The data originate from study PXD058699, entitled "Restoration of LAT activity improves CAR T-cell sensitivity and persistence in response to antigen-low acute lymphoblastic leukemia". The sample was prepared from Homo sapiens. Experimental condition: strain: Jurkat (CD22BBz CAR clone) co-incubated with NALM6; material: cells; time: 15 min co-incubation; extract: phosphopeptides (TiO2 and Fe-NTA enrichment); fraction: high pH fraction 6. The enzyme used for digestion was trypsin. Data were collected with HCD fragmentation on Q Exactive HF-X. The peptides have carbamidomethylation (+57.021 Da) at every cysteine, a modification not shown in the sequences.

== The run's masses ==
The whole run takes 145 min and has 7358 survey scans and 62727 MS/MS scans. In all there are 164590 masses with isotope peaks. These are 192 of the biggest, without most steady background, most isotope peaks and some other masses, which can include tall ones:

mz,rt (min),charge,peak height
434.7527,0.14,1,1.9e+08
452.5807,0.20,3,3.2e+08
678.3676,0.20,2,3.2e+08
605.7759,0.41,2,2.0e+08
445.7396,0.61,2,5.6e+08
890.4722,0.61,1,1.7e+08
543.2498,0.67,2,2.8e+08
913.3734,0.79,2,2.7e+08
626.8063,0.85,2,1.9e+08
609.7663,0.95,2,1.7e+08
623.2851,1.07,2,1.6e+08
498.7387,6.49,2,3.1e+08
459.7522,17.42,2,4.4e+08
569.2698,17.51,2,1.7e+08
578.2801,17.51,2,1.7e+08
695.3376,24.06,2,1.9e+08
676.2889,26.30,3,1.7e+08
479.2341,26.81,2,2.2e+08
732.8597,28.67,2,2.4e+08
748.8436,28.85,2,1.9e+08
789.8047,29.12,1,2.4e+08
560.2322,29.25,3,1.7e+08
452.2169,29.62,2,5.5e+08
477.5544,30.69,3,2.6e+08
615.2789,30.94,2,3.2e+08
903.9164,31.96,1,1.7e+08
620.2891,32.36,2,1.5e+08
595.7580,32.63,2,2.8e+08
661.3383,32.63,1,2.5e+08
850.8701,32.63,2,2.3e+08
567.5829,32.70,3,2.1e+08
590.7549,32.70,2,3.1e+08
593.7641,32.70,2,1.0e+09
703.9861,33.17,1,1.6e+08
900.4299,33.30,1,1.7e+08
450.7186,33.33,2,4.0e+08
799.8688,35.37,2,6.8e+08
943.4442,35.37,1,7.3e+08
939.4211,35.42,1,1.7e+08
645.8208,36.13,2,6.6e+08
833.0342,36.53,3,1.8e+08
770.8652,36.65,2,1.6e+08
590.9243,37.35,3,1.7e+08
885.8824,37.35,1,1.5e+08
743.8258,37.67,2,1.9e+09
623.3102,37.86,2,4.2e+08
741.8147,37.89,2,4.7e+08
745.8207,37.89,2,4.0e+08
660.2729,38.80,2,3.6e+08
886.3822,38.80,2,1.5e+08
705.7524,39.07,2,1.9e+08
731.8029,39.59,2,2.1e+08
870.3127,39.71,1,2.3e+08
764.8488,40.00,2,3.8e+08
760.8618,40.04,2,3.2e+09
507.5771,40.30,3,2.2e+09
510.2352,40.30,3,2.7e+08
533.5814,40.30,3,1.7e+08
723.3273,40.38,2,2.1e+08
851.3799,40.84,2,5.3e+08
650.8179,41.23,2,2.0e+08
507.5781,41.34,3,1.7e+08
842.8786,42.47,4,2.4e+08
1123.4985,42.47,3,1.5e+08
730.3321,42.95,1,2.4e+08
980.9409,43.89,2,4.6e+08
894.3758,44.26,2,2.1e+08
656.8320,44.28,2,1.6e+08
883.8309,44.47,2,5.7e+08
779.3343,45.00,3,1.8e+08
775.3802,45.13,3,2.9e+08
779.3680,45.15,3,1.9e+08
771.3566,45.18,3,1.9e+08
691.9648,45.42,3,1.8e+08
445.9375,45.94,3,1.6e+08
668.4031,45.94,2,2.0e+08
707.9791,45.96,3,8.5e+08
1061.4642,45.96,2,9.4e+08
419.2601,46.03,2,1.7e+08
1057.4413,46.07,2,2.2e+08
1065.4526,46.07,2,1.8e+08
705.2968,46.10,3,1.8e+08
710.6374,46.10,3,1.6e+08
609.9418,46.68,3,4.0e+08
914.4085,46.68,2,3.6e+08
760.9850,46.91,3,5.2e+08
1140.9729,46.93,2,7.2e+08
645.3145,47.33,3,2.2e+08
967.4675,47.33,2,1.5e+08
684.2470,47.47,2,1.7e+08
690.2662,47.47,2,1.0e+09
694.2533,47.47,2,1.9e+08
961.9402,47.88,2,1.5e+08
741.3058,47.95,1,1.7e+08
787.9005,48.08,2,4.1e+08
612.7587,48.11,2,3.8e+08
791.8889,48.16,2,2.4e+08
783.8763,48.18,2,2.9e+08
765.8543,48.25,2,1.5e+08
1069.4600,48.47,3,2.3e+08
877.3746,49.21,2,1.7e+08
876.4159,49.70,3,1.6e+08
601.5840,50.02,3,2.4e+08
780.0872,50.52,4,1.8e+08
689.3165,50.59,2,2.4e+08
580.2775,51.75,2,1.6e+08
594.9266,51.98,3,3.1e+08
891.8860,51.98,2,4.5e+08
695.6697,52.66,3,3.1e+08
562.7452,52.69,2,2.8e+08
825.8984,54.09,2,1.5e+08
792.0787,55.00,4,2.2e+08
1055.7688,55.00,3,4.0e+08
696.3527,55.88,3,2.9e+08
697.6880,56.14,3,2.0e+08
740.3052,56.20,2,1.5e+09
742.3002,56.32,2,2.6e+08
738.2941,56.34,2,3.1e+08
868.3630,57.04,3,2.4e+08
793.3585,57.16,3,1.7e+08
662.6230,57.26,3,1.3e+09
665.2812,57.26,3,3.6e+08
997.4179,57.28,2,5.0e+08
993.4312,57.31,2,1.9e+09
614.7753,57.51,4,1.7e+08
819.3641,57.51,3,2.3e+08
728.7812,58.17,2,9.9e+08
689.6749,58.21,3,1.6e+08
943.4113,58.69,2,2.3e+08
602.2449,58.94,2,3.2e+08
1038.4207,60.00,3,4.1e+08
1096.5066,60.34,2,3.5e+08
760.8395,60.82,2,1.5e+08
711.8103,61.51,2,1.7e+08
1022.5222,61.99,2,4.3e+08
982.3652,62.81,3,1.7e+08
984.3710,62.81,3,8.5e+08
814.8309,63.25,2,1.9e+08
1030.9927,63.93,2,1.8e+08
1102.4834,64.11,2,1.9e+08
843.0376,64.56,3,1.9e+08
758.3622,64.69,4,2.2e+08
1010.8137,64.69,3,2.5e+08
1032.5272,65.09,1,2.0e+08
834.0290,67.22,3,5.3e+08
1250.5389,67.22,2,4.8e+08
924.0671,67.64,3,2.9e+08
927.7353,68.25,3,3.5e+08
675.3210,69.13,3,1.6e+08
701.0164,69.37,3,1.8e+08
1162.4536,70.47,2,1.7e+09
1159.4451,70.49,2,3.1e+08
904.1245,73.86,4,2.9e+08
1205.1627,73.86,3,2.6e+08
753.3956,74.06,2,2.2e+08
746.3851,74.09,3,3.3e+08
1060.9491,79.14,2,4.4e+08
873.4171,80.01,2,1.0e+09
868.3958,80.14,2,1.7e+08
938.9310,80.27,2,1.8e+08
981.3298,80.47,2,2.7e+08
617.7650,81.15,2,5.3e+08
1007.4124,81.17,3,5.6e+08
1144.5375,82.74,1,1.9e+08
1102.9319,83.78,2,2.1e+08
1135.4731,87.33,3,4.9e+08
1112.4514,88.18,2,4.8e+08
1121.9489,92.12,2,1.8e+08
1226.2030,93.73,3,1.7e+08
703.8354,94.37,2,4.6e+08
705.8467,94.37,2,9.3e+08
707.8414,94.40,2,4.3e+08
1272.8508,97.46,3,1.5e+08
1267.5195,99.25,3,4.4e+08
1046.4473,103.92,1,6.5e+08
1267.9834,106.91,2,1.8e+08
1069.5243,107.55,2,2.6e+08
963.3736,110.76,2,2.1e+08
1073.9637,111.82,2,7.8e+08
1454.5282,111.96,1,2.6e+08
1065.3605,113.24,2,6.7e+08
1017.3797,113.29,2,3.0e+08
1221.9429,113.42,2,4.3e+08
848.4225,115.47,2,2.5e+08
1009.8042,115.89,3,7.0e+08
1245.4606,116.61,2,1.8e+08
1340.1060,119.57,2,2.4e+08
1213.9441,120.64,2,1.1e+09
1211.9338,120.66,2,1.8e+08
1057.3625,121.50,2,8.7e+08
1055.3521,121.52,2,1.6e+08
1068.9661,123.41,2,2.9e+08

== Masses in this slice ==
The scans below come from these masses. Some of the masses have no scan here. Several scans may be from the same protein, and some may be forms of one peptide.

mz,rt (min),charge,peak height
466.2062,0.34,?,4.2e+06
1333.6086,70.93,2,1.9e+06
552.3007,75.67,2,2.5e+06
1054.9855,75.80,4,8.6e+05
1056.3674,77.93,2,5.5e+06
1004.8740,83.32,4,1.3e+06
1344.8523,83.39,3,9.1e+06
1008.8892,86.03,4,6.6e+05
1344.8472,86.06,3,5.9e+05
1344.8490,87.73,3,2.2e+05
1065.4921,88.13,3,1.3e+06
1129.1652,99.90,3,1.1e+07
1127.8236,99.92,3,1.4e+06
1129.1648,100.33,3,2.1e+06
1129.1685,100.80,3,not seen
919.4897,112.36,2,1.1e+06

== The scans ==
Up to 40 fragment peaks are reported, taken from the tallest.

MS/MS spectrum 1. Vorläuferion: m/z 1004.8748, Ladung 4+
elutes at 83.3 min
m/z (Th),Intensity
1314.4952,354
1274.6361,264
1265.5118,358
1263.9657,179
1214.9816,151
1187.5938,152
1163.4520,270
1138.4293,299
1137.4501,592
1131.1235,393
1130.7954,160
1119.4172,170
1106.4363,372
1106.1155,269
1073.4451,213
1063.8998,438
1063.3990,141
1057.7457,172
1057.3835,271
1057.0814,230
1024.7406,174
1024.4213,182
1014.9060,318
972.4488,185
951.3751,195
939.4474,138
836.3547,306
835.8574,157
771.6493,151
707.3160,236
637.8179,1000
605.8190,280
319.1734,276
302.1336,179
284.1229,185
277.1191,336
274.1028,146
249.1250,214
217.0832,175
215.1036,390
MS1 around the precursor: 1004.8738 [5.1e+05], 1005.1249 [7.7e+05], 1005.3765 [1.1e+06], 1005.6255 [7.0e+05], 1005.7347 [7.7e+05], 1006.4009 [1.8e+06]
Matched peaks:
319.1734,y3
707.3160,y6
836.3547,y7
951.3751,y8
1137.4501,y10
835.8574,y14^2+
771.6493,y19^3+
215.1036,b2
302.1336,b3
1063.3990,y9-17
1119.4172,y10-18
284.1229,b3-18
274.1028,internal-SEG
Rank 1: VDSEGDFS[+79.9663]ENDDAAGDFRS[+79.9663]GDEEFKGEDELCDSGR 0.55; alternatively VDS[+79.9663]EGDFS[+79.9663]ENDDAAGDFRSGDEEFKGEDELCDSGR 0.15; alternatively VDS[+79.9663]EGDFSENDDAAGDFRS[+79.9663]GDEEFKGEDELCDSGR 0.15
Protein: A-kinase anchor protein 8 (AKAP8, O43823)

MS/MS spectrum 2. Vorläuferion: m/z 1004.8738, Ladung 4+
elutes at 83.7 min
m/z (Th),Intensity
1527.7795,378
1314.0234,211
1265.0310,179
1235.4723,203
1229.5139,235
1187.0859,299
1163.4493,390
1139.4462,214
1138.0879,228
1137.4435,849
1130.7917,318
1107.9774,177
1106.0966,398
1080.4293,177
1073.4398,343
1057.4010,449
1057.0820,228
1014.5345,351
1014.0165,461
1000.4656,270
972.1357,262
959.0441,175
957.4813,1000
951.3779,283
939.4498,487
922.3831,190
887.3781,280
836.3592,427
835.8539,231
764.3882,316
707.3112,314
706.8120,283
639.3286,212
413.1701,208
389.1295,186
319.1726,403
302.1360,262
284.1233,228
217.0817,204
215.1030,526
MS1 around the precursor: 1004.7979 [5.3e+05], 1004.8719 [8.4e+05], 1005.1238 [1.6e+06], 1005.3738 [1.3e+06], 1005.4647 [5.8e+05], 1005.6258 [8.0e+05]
Matched peaks:
319.1726,y3
707.3112,y6
836.3592,y7
951.3779,y8
1080.4293,y9
1137.4435,y10
706.8120,y12^2+
835.8539,y14^2+
1314.0234,y23^2+
215.1030,b2
302.1360,b3
1107.9774,y19-98^2+
1229.5139,y22-98^2+
1265.0310,y23-98^2+
284.1233,b3-18
413.1701,b4-18
389.1295,internal-DSEG
Rank 1: VDSEGDFS[+79.9663]ENDDAAGDFRS[+79.9663]GDEEFKGEDELCDSGR 0.75; alternatively VDS[+79.9663]EGDFSENDDAAGDFRS[+79.9663]GDEEFKGEDELCDSGR 0.10
Protein: A-kinase anchor protein 8 (AKAP8, O43823)

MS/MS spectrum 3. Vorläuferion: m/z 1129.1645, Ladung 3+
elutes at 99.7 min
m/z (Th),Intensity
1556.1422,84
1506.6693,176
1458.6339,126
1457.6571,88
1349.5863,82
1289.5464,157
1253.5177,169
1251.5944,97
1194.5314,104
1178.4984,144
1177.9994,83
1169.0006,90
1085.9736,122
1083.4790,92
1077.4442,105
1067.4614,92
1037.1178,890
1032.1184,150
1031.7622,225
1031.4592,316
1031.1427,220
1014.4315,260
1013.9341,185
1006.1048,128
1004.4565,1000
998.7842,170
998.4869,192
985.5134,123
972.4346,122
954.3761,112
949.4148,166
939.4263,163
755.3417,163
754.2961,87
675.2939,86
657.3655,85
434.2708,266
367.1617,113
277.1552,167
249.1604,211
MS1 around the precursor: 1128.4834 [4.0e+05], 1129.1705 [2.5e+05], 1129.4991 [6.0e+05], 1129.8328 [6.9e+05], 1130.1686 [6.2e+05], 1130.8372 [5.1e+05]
Matched peaks:
434.2708,y3
755.3417,y6
939.4263,y8
1083.4790,y10
1349.5863,y12
675.2939,y12^2+
1037.1178,y29^3+
277.1552,b2
657.3655,y6-98
985.5134,y10-98
1251.5944,y12-98
1457.6571,y28-98^2+
249.1604,a2
367.1617,internal-PPGD
Rank 1: LYPPGDEEEAELADSSGLYHEGSPSPGS[+79.9663]PWK[+4.0251] 0.60; alternatively none of these 0.40
Protein: NFATC2-interacting protein (NFATC2IP, Q8NCF5), if the peptide is right

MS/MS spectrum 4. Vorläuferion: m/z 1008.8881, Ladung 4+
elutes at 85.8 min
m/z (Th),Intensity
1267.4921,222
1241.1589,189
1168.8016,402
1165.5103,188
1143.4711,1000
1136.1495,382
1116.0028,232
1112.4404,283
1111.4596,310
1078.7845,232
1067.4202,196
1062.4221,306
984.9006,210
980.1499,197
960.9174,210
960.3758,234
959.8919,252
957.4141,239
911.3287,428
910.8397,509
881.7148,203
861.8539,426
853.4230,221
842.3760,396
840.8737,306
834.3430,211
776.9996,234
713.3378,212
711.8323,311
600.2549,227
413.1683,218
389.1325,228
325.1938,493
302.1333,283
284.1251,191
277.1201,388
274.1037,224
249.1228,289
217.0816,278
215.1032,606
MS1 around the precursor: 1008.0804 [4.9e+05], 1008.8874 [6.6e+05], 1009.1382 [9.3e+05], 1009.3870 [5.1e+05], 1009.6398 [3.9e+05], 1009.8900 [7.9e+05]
Matched peaks:
325.1938,y3
600.2549,y5
713.3378,y6
842.3760,y7
957.4141,y8
1143.4711,y10
711.8323,y12^2+
840.8737,y14^2+
776.9996,y19^3+
834.3430,y21^3+
881.7148,y23^3+
215.1032,b2
302.1333,b3
1116.0028,y19-98^2+
284.1251,b3-18
413.1683,b4-18
1062.4221,b10-98
217.0816,internal-SE
249.1228,internal-EF-28
274.1037,internal-SEG
277.1201,internal-EF
389.1325,internal-DSEG
Rank 1: VDSEGDFS[+79.9663]ENDDAAGDFR[+6.0201]S[+79.9663]GDEEFK[+4.0251]GEDELCDSGR[+6.0201] 0.65; alternatively VDS[+79.9663]EGDFSENDDAAGDFR[+6.0201]S[+79.9663]GDEEFK[+4.0251]GEDELCDSGR[+6.0201] 0.20; alternatively none of these 0.15
Protein: A-kinase anchor protein 8 (AKAP8, O43823)

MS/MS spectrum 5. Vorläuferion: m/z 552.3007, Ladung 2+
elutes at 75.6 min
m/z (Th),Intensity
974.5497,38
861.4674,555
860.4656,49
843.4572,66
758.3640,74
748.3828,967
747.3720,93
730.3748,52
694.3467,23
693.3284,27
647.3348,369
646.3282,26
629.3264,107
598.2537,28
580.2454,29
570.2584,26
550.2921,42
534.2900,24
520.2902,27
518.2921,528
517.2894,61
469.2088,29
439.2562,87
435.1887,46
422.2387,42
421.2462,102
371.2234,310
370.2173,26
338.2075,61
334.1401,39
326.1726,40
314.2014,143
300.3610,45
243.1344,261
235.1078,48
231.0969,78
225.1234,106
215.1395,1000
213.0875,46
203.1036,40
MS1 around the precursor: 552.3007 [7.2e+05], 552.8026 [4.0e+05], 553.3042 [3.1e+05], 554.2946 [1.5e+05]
Matched peaks:
314.2014,y2
371.2234,y3
518.2921,y4
647.3348,y5
748.3828,y6
861.4674,y7
974.5497,y8
243.1344,b2
629.3264,y5-18
730.3748,y6-18
843.4572,y7-18
225.1234,b2-18
338.2075,b3-18
439.2562,b4-18
215.1395,a2
203.1036,internal-TE-28
213.0875,internal-TE-18
231.0969,internal-TE
334.1401,internal-EFG
435.1887,internal-TEFG
Rank 1: ELLTEFGYK[+4.0251] 0.99
Protein: Elongation factor Tu, mitochondrial (TUFM, P49411)

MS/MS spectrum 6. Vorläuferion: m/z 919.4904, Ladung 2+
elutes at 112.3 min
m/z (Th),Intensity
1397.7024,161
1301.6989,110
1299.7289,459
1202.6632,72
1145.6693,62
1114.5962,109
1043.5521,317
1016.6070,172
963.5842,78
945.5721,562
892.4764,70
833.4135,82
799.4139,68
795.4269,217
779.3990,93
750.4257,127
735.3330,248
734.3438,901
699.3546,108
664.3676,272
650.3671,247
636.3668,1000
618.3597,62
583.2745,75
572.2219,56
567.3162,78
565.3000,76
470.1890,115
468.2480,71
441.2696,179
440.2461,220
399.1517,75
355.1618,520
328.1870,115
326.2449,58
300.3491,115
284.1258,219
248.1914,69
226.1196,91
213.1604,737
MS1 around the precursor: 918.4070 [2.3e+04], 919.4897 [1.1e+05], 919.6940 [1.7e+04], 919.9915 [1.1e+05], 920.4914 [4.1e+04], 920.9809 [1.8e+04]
Matched peaks:
734.3438,y6
833.4135,y7
1043.5521,y9
1114.5962,y10
1397.7024,y13
699.3546,y13^2+
213.1604,b2
326.2449,b3
441.2696,b4
795.4269,b8
892.4764,b9
440.2461,y4-98
636.3668,y6-98
945.5721,y9-98
1016.6070,y10-98
1202.6632,y12-98
1299.7289,y13-98
650.3671,y13-98^2+
284.1258,internal-PGE
328.1870,internal-VLD
355.1618,internal-PGEA
399.1517,internal-DPGE
565.3000,internal-PGEAPL
Rank 1: LVLDPGEAPLVPVYS[+79.9663]GK[+4.0251] 0.99
Protein: NFATC2-interacting protein (NFATC2IP, Q8NCF5)

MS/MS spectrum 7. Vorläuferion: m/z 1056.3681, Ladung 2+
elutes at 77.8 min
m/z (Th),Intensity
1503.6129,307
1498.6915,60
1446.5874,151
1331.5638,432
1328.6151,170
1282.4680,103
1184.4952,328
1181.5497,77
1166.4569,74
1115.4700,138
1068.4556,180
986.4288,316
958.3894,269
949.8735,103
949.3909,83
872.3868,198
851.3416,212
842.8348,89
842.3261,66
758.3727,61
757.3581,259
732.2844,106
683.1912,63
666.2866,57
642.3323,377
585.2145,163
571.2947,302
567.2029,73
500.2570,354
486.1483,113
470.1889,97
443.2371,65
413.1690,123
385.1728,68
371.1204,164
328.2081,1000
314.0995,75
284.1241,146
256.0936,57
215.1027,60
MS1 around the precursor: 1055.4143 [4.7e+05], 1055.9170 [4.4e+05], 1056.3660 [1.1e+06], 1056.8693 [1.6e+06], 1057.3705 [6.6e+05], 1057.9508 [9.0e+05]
Matched peaks:
328.2081,y2
443.2371,y3
500.2570,y4
571.2947,y5
642.3323,y6
757.3581,y7
872.3868,y8
986.4288,y9
1115.4700,y10
1282.4680,y11
215.1027,b2
683.1912,b6
1184.4952,y11-98
1331.5638,y12-98
666.2866,y12-98^2+
1446.5874,y13-98
1503.6129,y14-98
284.1241,b3-98
413.1690,b4-98
470.1889,b5-98
585.2145,b6-98
732.2844,b7-98
Rank 1: VDS[+79.9663]EGDFS[+79.9663]ENDDAAGDFR[+6.0201] 0.99
Protein: A-kinase anchor protein 8 (AKAP8, O43823)

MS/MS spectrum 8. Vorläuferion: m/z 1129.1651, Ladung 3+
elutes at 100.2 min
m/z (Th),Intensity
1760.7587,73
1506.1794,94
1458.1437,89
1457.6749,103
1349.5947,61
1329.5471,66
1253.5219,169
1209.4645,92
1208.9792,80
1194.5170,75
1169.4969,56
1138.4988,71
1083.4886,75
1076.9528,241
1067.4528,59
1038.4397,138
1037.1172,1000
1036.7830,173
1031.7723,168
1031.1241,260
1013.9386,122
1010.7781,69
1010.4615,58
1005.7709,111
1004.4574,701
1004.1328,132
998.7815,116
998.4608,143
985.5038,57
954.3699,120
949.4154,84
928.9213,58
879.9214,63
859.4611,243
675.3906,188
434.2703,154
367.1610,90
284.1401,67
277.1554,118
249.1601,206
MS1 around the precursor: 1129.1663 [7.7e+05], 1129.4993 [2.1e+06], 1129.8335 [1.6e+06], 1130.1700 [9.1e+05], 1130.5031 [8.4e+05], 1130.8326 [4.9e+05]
Matched peaks:
434.2703,y3
675.3906,y6
859.4611,y8
1083.4886,y10
1349.5947,y12
928.9213,y17^2+
1458.1437,y27^2+
1037.1172,y29^3+
277.1554,b2
1760.7587,b17
985.5038,y10-98
1194.5170,y11-18
879.9214,y17-98^2+
1169.4969,y22-18^2+
1457.6749,y28-98^2+
1506.1794,y29-98^2+
249.1601,a2
367.1610,internal-PPGD
Rank 1: LYPPGDEEEAELADSSGLYHEGS[+79.9663]PSPGSPWK[+4.0251] 0.85; alternatively none of these 0.15
Protein: NFATC2-interacting protein (NFATC2IP, Q8NCF5)

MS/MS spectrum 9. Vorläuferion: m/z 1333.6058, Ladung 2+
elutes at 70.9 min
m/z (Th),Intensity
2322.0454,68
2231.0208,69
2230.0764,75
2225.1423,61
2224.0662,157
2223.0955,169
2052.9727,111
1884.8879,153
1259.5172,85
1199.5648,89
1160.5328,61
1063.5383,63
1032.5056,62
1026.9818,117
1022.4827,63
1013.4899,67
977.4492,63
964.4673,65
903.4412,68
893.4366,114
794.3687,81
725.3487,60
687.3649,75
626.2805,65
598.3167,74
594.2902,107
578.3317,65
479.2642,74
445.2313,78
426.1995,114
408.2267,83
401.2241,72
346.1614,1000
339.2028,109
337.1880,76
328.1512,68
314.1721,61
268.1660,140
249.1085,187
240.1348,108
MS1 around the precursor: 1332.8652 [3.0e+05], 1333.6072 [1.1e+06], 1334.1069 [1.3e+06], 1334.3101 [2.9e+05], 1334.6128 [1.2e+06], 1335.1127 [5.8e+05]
Matched peaks:
249.1085,y2
346.1614,y3
445.2313,y4
268.1660,b3
339.2028,b4
578.3317,b7
964.4673,b11
1063.5383,b12
328.1512,y3-18
1032.5056,y10-98
1199.5648,y24-98^2+
2052.9727,b21-98
1026.9818,b21-98^2+
2223.0955,b23-98
240.1348,internal-APA
337.1880,internal-APAP
408.2267,internal-PAPAA
426.1995,internal-PAAAD
479.2642,internal-PAPAAA
Rank 1: VAPAPAAADAEVEQTDAES[+79.9663]K[+4.0251]DAVPTE 0.85; alternatively none of these 0.15
Protein: A-kinase anchor protein 8 (AKAP8, O43823)

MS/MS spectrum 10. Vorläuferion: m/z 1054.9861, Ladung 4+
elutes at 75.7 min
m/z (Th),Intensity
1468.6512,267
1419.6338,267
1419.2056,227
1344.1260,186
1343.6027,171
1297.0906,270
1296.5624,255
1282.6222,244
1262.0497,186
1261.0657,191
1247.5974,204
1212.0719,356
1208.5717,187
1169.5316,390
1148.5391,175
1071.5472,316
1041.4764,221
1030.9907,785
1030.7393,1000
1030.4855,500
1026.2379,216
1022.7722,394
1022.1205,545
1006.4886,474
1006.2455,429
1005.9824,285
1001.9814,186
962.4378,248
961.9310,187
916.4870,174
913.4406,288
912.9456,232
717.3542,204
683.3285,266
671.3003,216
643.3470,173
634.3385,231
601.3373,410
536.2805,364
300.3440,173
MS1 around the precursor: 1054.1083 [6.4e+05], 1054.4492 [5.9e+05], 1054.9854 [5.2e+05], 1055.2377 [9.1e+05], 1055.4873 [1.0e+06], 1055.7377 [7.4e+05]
Matched peaks:
1208.5717,y10
717.3542,y12^2+
961.9310,y17^2+
1261.0657,y23^2+
1296.5624,y24^2+
1041.4764,b9
1169.5316,b10
1282.6222,b11
912.9456,y17-98^2+
1212.0719,y23-98^2+
1247.5974,y24-98^2+
1071.5472,b10-98
536.2805,b10-98^2+
643.3470,b12-98^2+
683.3285,b12-18^2+
1343.6027,b26-98^2+
1030.4855,parent-98^4+
913.4406,y17-98^2+ isotope
962.4378,y17^2+ isotope
1030.7393,parent-98^4+ isotope
1030.9907,parent-98^4+ 2nd isotope
Rank 1: VER[+6.0201]LSS[+79.9663]GPEQITLEASSTEGHPGAPS[+79.9663]PQHTDQTEAFQK[+4.0251] 0.30; alternatively VER[+6.0201]LS[+79.9663]SGPEQITLEASSTEGHPGAPS[+79.9663]PQHTDQTEAFQK[+4.0251] 0.25; alternatively none of these 0.45
Protein: Pyridoxal-dependent decarboxylase domain-containing protein 1 (PDXDC1, Q6P996), if the peptide is right

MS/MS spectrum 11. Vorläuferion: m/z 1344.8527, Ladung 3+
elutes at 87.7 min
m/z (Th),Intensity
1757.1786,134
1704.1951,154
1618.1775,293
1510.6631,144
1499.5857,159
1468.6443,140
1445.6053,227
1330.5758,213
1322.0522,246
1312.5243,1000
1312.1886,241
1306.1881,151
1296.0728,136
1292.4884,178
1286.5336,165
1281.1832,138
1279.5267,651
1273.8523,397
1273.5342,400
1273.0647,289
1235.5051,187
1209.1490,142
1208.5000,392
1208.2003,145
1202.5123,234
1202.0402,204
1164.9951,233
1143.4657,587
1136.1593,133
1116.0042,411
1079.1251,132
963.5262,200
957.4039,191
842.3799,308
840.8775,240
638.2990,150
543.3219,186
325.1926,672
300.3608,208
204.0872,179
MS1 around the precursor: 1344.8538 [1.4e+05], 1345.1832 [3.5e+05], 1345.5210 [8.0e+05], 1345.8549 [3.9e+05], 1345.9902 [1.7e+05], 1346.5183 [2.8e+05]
Matched peaks:
325.1926,y3
842.3799,y7
957.4039,y8
1143.4657,y10
638.2990,y11^2+
840.8775,y14^2+
1164.9951,y19^2+
1286.5336,y22^2+
1322.0522,y23^2+
1116.0042,y19-98^2+
1202.0402,y21-98^2+
1273.0647,y23-98^2+
1330.5758,y24-98^2+
1312.1886,parent-98^3+
1312.5243,parent-98^3+ isotope
Rank 1: VDS[+79.9663]EGDFSENDDAAGDFR[+6.0201]S[+79.9663]GDEEFK[+4.0251]GEDELCDSGR[+6.0201] 0.55; alternatively VDSEGDFS[+79.9663]ENDDAAGDFR[+6.0201]S[+79.9663]GDEEFK[+4.0251]GEDELCDSGR[+6.0201] 0.35
Protein: A-kinase anchor protein 8 (AKAP8, O43823)

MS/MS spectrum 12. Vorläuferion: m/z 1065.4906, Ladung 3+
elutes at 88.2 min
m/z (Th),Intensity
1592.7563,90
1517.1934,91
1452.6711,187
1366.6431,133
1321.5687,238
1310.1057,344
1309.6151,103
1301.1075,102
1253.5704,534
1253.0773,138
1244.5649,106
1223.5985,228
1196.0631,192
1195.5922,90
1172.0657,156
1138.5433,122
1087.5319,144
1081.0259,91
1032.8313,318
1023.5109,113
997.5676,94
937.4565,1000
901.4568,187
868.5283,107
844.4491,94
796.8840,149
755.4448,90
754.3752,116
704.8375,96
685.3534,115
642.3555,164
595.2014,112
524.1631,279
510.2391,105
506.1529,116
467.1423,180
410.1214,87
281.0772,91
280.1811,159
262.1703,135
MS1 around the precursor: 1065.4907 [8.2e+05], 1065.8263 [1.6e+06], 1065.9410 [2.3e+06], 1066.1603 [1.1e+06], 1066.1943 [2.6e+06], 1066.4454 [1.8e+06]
Matched peaks:
901.4568,y11
1087.5319,y12
704.8375,y15^2+
1592.7563,y17
796.8840,y17^2+
937.4565,y20^2+
1172.0657,y25^2+
685.3534,b7
1321.5687,b13
754.3752,b8-98
1223.5985,b13-98
1032.8313,parent-98^3+
Rank 1: KGDGVLDS[+79.9663]PDSGLPPSPSPSHWGLAAGGGGGER 0.60; alternatively none of these 0.40
Protein: Refilin-B (RFLNB, Q8N5W9), if the peptide is right

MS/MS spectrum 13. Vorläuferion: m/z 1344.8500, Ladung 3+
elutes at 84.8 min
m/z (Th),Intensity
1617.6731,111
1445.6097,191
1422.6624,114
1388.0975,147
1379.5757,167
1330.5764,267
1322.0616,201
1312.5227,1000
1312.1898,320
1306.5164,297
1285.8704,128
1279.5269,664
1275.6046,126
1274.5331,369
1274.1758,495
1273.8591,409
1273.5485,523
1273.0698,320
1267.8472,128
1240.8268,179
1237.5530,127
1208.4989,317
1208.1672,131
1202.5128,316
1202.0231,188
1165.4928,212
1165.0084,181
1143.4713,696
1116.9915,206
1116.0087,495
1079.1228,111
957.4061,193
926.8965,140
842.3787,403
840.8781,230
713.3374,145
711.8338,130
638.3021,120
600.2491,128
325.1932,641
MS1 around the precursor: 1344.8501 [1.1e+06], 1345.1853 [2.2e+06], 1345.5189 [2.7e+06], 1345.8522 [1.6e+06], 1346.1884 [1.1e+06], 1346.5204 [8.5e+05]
Matched peaks:
325.1932,y3
600.2491,y5
713.3374,y6
842.3787,y7
957.4061,y8
1143.4713,y10
1275.6046,y11
638.3021,y11^2+
1422.6624,y12
711.8338,y12^2+
840.8781,y14^2+
926.8965,y16^2+
1165.0084,y19^2+
1322.0616,y23^2+
1379.5757,y24^2+
1116.0087,y19-98^2+
1202.0231,y21-98^2+
1237.5530,y22-98^2+
1273.0698,y23-98^2+
1330.5764,y24-98^2+
1388.0975,y25-98^2+
1312.1898,parent-98^3+
1312.5227,parent-98^3+ isotope
Rank 1: VDS[+79.9663]EGDFSENDDAAGDFR[+6.0201]S[+79.9663]GDEEFK[+4.0251]GEDELCDSGR[+6.0201] 0.50; alternatively VDSEGDFS[+79.9663]ENDDAAGDFR[+6.0201]S[+79.9663]GDEEFK[+4.0251]GEDELCDSGR[+6.0201] 0.35
Protein: A-kinase anchor protein 8 (AKAP8, O43823)

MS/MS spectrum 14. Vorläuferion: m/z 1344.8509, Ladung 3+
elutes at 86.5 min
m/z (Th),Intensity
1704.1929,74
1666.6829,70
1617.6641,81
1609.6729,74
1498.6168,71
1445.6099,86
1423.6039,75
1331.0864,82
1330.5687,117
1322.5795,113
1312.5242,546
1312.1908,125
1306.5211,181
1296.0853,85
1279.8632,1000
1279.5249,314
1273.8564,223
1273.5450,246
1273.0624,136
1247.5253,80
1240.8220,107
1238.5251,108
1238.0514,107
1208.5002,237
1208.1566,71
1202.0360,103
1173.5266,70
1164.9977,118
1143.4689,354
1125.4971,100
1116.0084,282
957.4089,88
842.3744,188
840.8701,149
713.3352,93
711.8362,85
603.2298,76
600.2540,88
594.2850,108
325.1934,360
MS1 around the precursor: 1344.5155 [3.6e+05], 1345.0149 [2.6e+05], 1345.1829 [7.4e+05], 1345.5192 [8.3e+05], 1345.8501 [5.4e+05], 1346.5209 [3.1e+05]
Matched peaks:
325.1934,y3
600.2540,y5
713.3352,y6
842.3744,y7
957.4089,y8
1143.4689,y10
711.8362,y12^2+
840.8701,y14^2+
1164.9977,y19^2+
603.2298,b6
1116.0084,y19-98^2+
1173.5266,y20-98^2+
1202.0360,y21-98^2+
1273.0624,y23-98^2+
1330.5687,y24-98^2+
1666.6829,y29-98^2+
1312.1908,parent-98^3+
1312.5242,parent-98^3+ isotope
Rank 1: VDSEGDFS[+79.9663]ENDDAAGDFR[+6.0201]S[+79.9663]GDEEFK[+4.0251]GEDELCDSGR[+6.0201] 0.85; alternatively none of these 0.15
Protein: A-kinase anchor protein 8 (AKAP8, O43823)

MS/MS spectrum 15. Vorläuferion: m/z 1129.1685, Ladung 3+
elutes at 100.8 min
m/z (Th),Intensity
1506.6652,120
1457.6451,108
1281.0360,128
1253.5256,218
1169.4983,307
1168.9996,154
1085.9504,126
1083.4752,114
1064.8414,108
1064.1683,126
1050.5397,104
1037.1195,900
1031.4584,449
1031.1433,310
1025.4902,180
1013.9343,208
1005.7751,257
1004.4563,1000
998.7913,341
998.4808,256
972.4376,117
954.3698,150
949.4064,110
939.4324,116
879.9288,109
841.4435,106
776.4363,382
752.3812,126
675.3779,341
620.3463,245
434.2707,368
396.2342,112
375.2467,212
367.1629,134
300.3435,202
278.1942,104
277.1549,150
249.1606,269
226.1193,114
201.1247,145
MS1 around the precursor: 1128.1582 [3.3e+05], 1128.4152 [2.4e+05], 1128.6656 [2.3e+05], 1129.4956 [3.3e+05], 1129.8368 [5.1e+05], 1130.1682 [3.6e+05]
Same precursor as scan 8. A modification may sit on another residue here, which would move the fragments between the two sites. The peaks in common include that scan's b2, y3, y6, y10 and y29^3+.
Matched peaks:
434.2707,y3
675.3779,y6
939.4324,y8
1083.4752,y10
1506.6652,y28^2+
1037.1195,y29^3+
277.1549,b2
841.4435,y8-98
879.9288,y17-98^2+
1457.6451,y28-98^2+
249.1606,a2
367.1629,internal-PPGD
Rank 1: LYPPGDEEEAELADSSGLYHEGSPS[+79.9663]PGSPWK[+4.0251] 0.55; alternatively none of these 0.45
Protein: NFATC2-interacting protein (NFATC2IP, Q8NCF5), if the peptide is right

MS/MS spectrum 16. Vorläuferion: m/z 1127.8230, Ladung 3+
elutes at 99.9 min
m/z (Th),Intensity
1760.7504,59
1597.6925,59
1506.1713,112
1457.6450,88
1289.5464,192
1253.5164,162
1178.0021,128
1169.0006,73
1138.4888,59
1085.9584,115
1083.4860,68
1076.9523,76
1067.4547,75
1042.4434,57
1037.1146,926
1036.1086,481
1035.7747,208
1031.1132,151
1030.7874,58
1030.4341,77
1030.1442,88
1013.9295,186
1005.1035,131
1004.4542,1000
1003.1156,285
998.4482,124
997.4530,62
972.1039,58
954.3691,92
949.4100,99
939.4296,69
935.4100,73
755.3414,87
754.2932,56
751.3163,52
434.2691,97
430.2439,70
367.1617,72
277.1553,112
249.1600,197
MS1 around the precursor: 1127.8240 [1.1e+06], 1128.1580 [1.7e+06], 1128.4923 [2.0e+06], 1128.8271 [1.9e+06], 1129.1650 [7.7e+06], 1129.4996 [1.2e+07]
Against scan 8, the neutral mass is about 4.03 Da lighter. The peaks in common include that scan's b2 and b17. Shifted by that mass, divided by the ion's charge: that scan's y3 to 430.2439, y29^3+ to 1035.7747.
Matched peaks:
430.2439,y3
751.3163,y6
935.4100,y8
1035.7747,y29^3+
277.1553,b2
1030.4341,b9
1760.7504,b17
367.1617,y6-18^2+
249.1600,a2
1036.1086,y29^3+ isotope
Rank 1: LYPPGDEEEAELADSSGLYHEGSPSPGS[+79.9663]PWK 0.55; alternatively none of these 0.45
Protein: NFATC2-interacting protein (NFATC2IP, Q8NCF5), if the peptide is right

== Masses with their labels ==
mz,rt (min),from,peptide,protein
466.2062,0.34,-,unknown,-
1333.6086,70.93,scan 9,VAPAPAAADAEVEQTDAES[+79.9663]K[+4.0251]DAVPTE,AKAP8
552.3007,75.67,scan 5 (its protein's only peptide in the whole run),ELLTEFGYK[+4.0251],TUFM (rests on one peptide)
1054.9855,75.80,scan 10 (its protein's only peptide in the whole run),VER[+6.0201]LSS[+79.9663]GPEQITLEASSTEGHPGAPS[+79.9663]PQHTDQTEAFQK[+4.0251] (only a guess),"PDXDC1, if the peptide is right (rests on one peptide)"
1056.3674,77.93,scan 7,VDS[+79.9663]EGDFS[+79.9663]ENDDAAGDFR[+6.0201],AKAP8
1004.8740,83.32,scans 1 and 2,VDSEGDFS[+79.9663]ENDDAAGDFRS[+79.9663]GDEEFKGEDELCDSGR (site uncertain),AKAP8
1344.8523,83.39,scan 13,VDS[+79.9663]EGDFSENDDAAGDFR[+6.0201]S[+79.9663]GDEEFK[+4.0251]GEDELCDSGR[+6.0201] (site uncertain),AKAP8
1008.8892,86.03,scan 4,VDSEGDFS[+79.9663]ENDDAAGDFR[+6.0201]S[+79.9663]GDEEFK[+4.0251]GEDELCDSGR[+6.0201] (site uncertain),AKAP8
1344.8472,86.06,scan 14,VDSEGDFS[+79.9663]ENDDAAGDFR[+6.0201]S[+79.9663]GDEEFK[+4.0251]GEDELCDSGR[+6.0201],AKAP8
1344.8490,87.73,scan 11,VDS[+79.9663]EGDFSENDDAAGDFR[+6.0201]S[+79.9663]GDEEFK[+4.0251]GEDELCDSGR[+6.0201] (site uncertain),AKAP8
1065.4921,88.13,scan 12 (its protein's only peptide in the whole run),KGDGVLDS[+79.9663]PDSGLPPSPSPSHWGLAAGGGGGER (uncertain),"RFLNB, if the peptide is right (rests on one peptide)"
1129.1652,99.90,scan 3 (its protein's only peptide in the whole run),LYPPGDEEEAELADSSGLYHEGSPSPGS[+79.9663]PWK[+4.0251] (uncertain),"NFATC2IP, if the peptide is right (rests on one peptide)"
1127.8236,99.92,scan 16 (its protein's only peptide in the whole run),LYPPGDEEEAELADSSGLYHEGSPSPGS[+79.9663]PWK (uncertain),"NFATC2IP, if the peptide is right (rests on one peptide)"
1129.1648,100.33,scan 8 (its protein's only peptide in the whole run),LYPPGDEEEAELADSSGLYHEGS[+79.9663]PSPGSPWK[+4.0251],NFATC2IP (rests on one peptide)
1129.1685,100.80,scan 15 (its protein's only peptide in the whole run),LYPPGDEEEAELADSSGLYHEGSPS[+79.9663]PGSPWK[+4.0251] (uncertain),"NFATC2IP, if the peptide is right (rests on one peptide)"
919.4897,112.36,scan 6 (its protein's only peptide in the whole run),LVLDPGEAPLVPVYS[+79.9663]GK[+4.0251],NFATC2IP (rests on one peptide)

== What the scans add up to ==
- Scans 1, 2, 4, 7, 9, 11, 13 and 14: 3 peptides of A-kinase anchor protein 8 (AKAP8, O43823). These scans cover residues 321-355 and 667-692 of its 692 residues.
- Scans 6 and 8: 2 peptides of NFATC2-interacting protein (NFATC2IP, Q8NCF5). These scans cover residues 113-129 and 146-176 of its 419 residues. Scans 3, 15 and 16 may belong here too.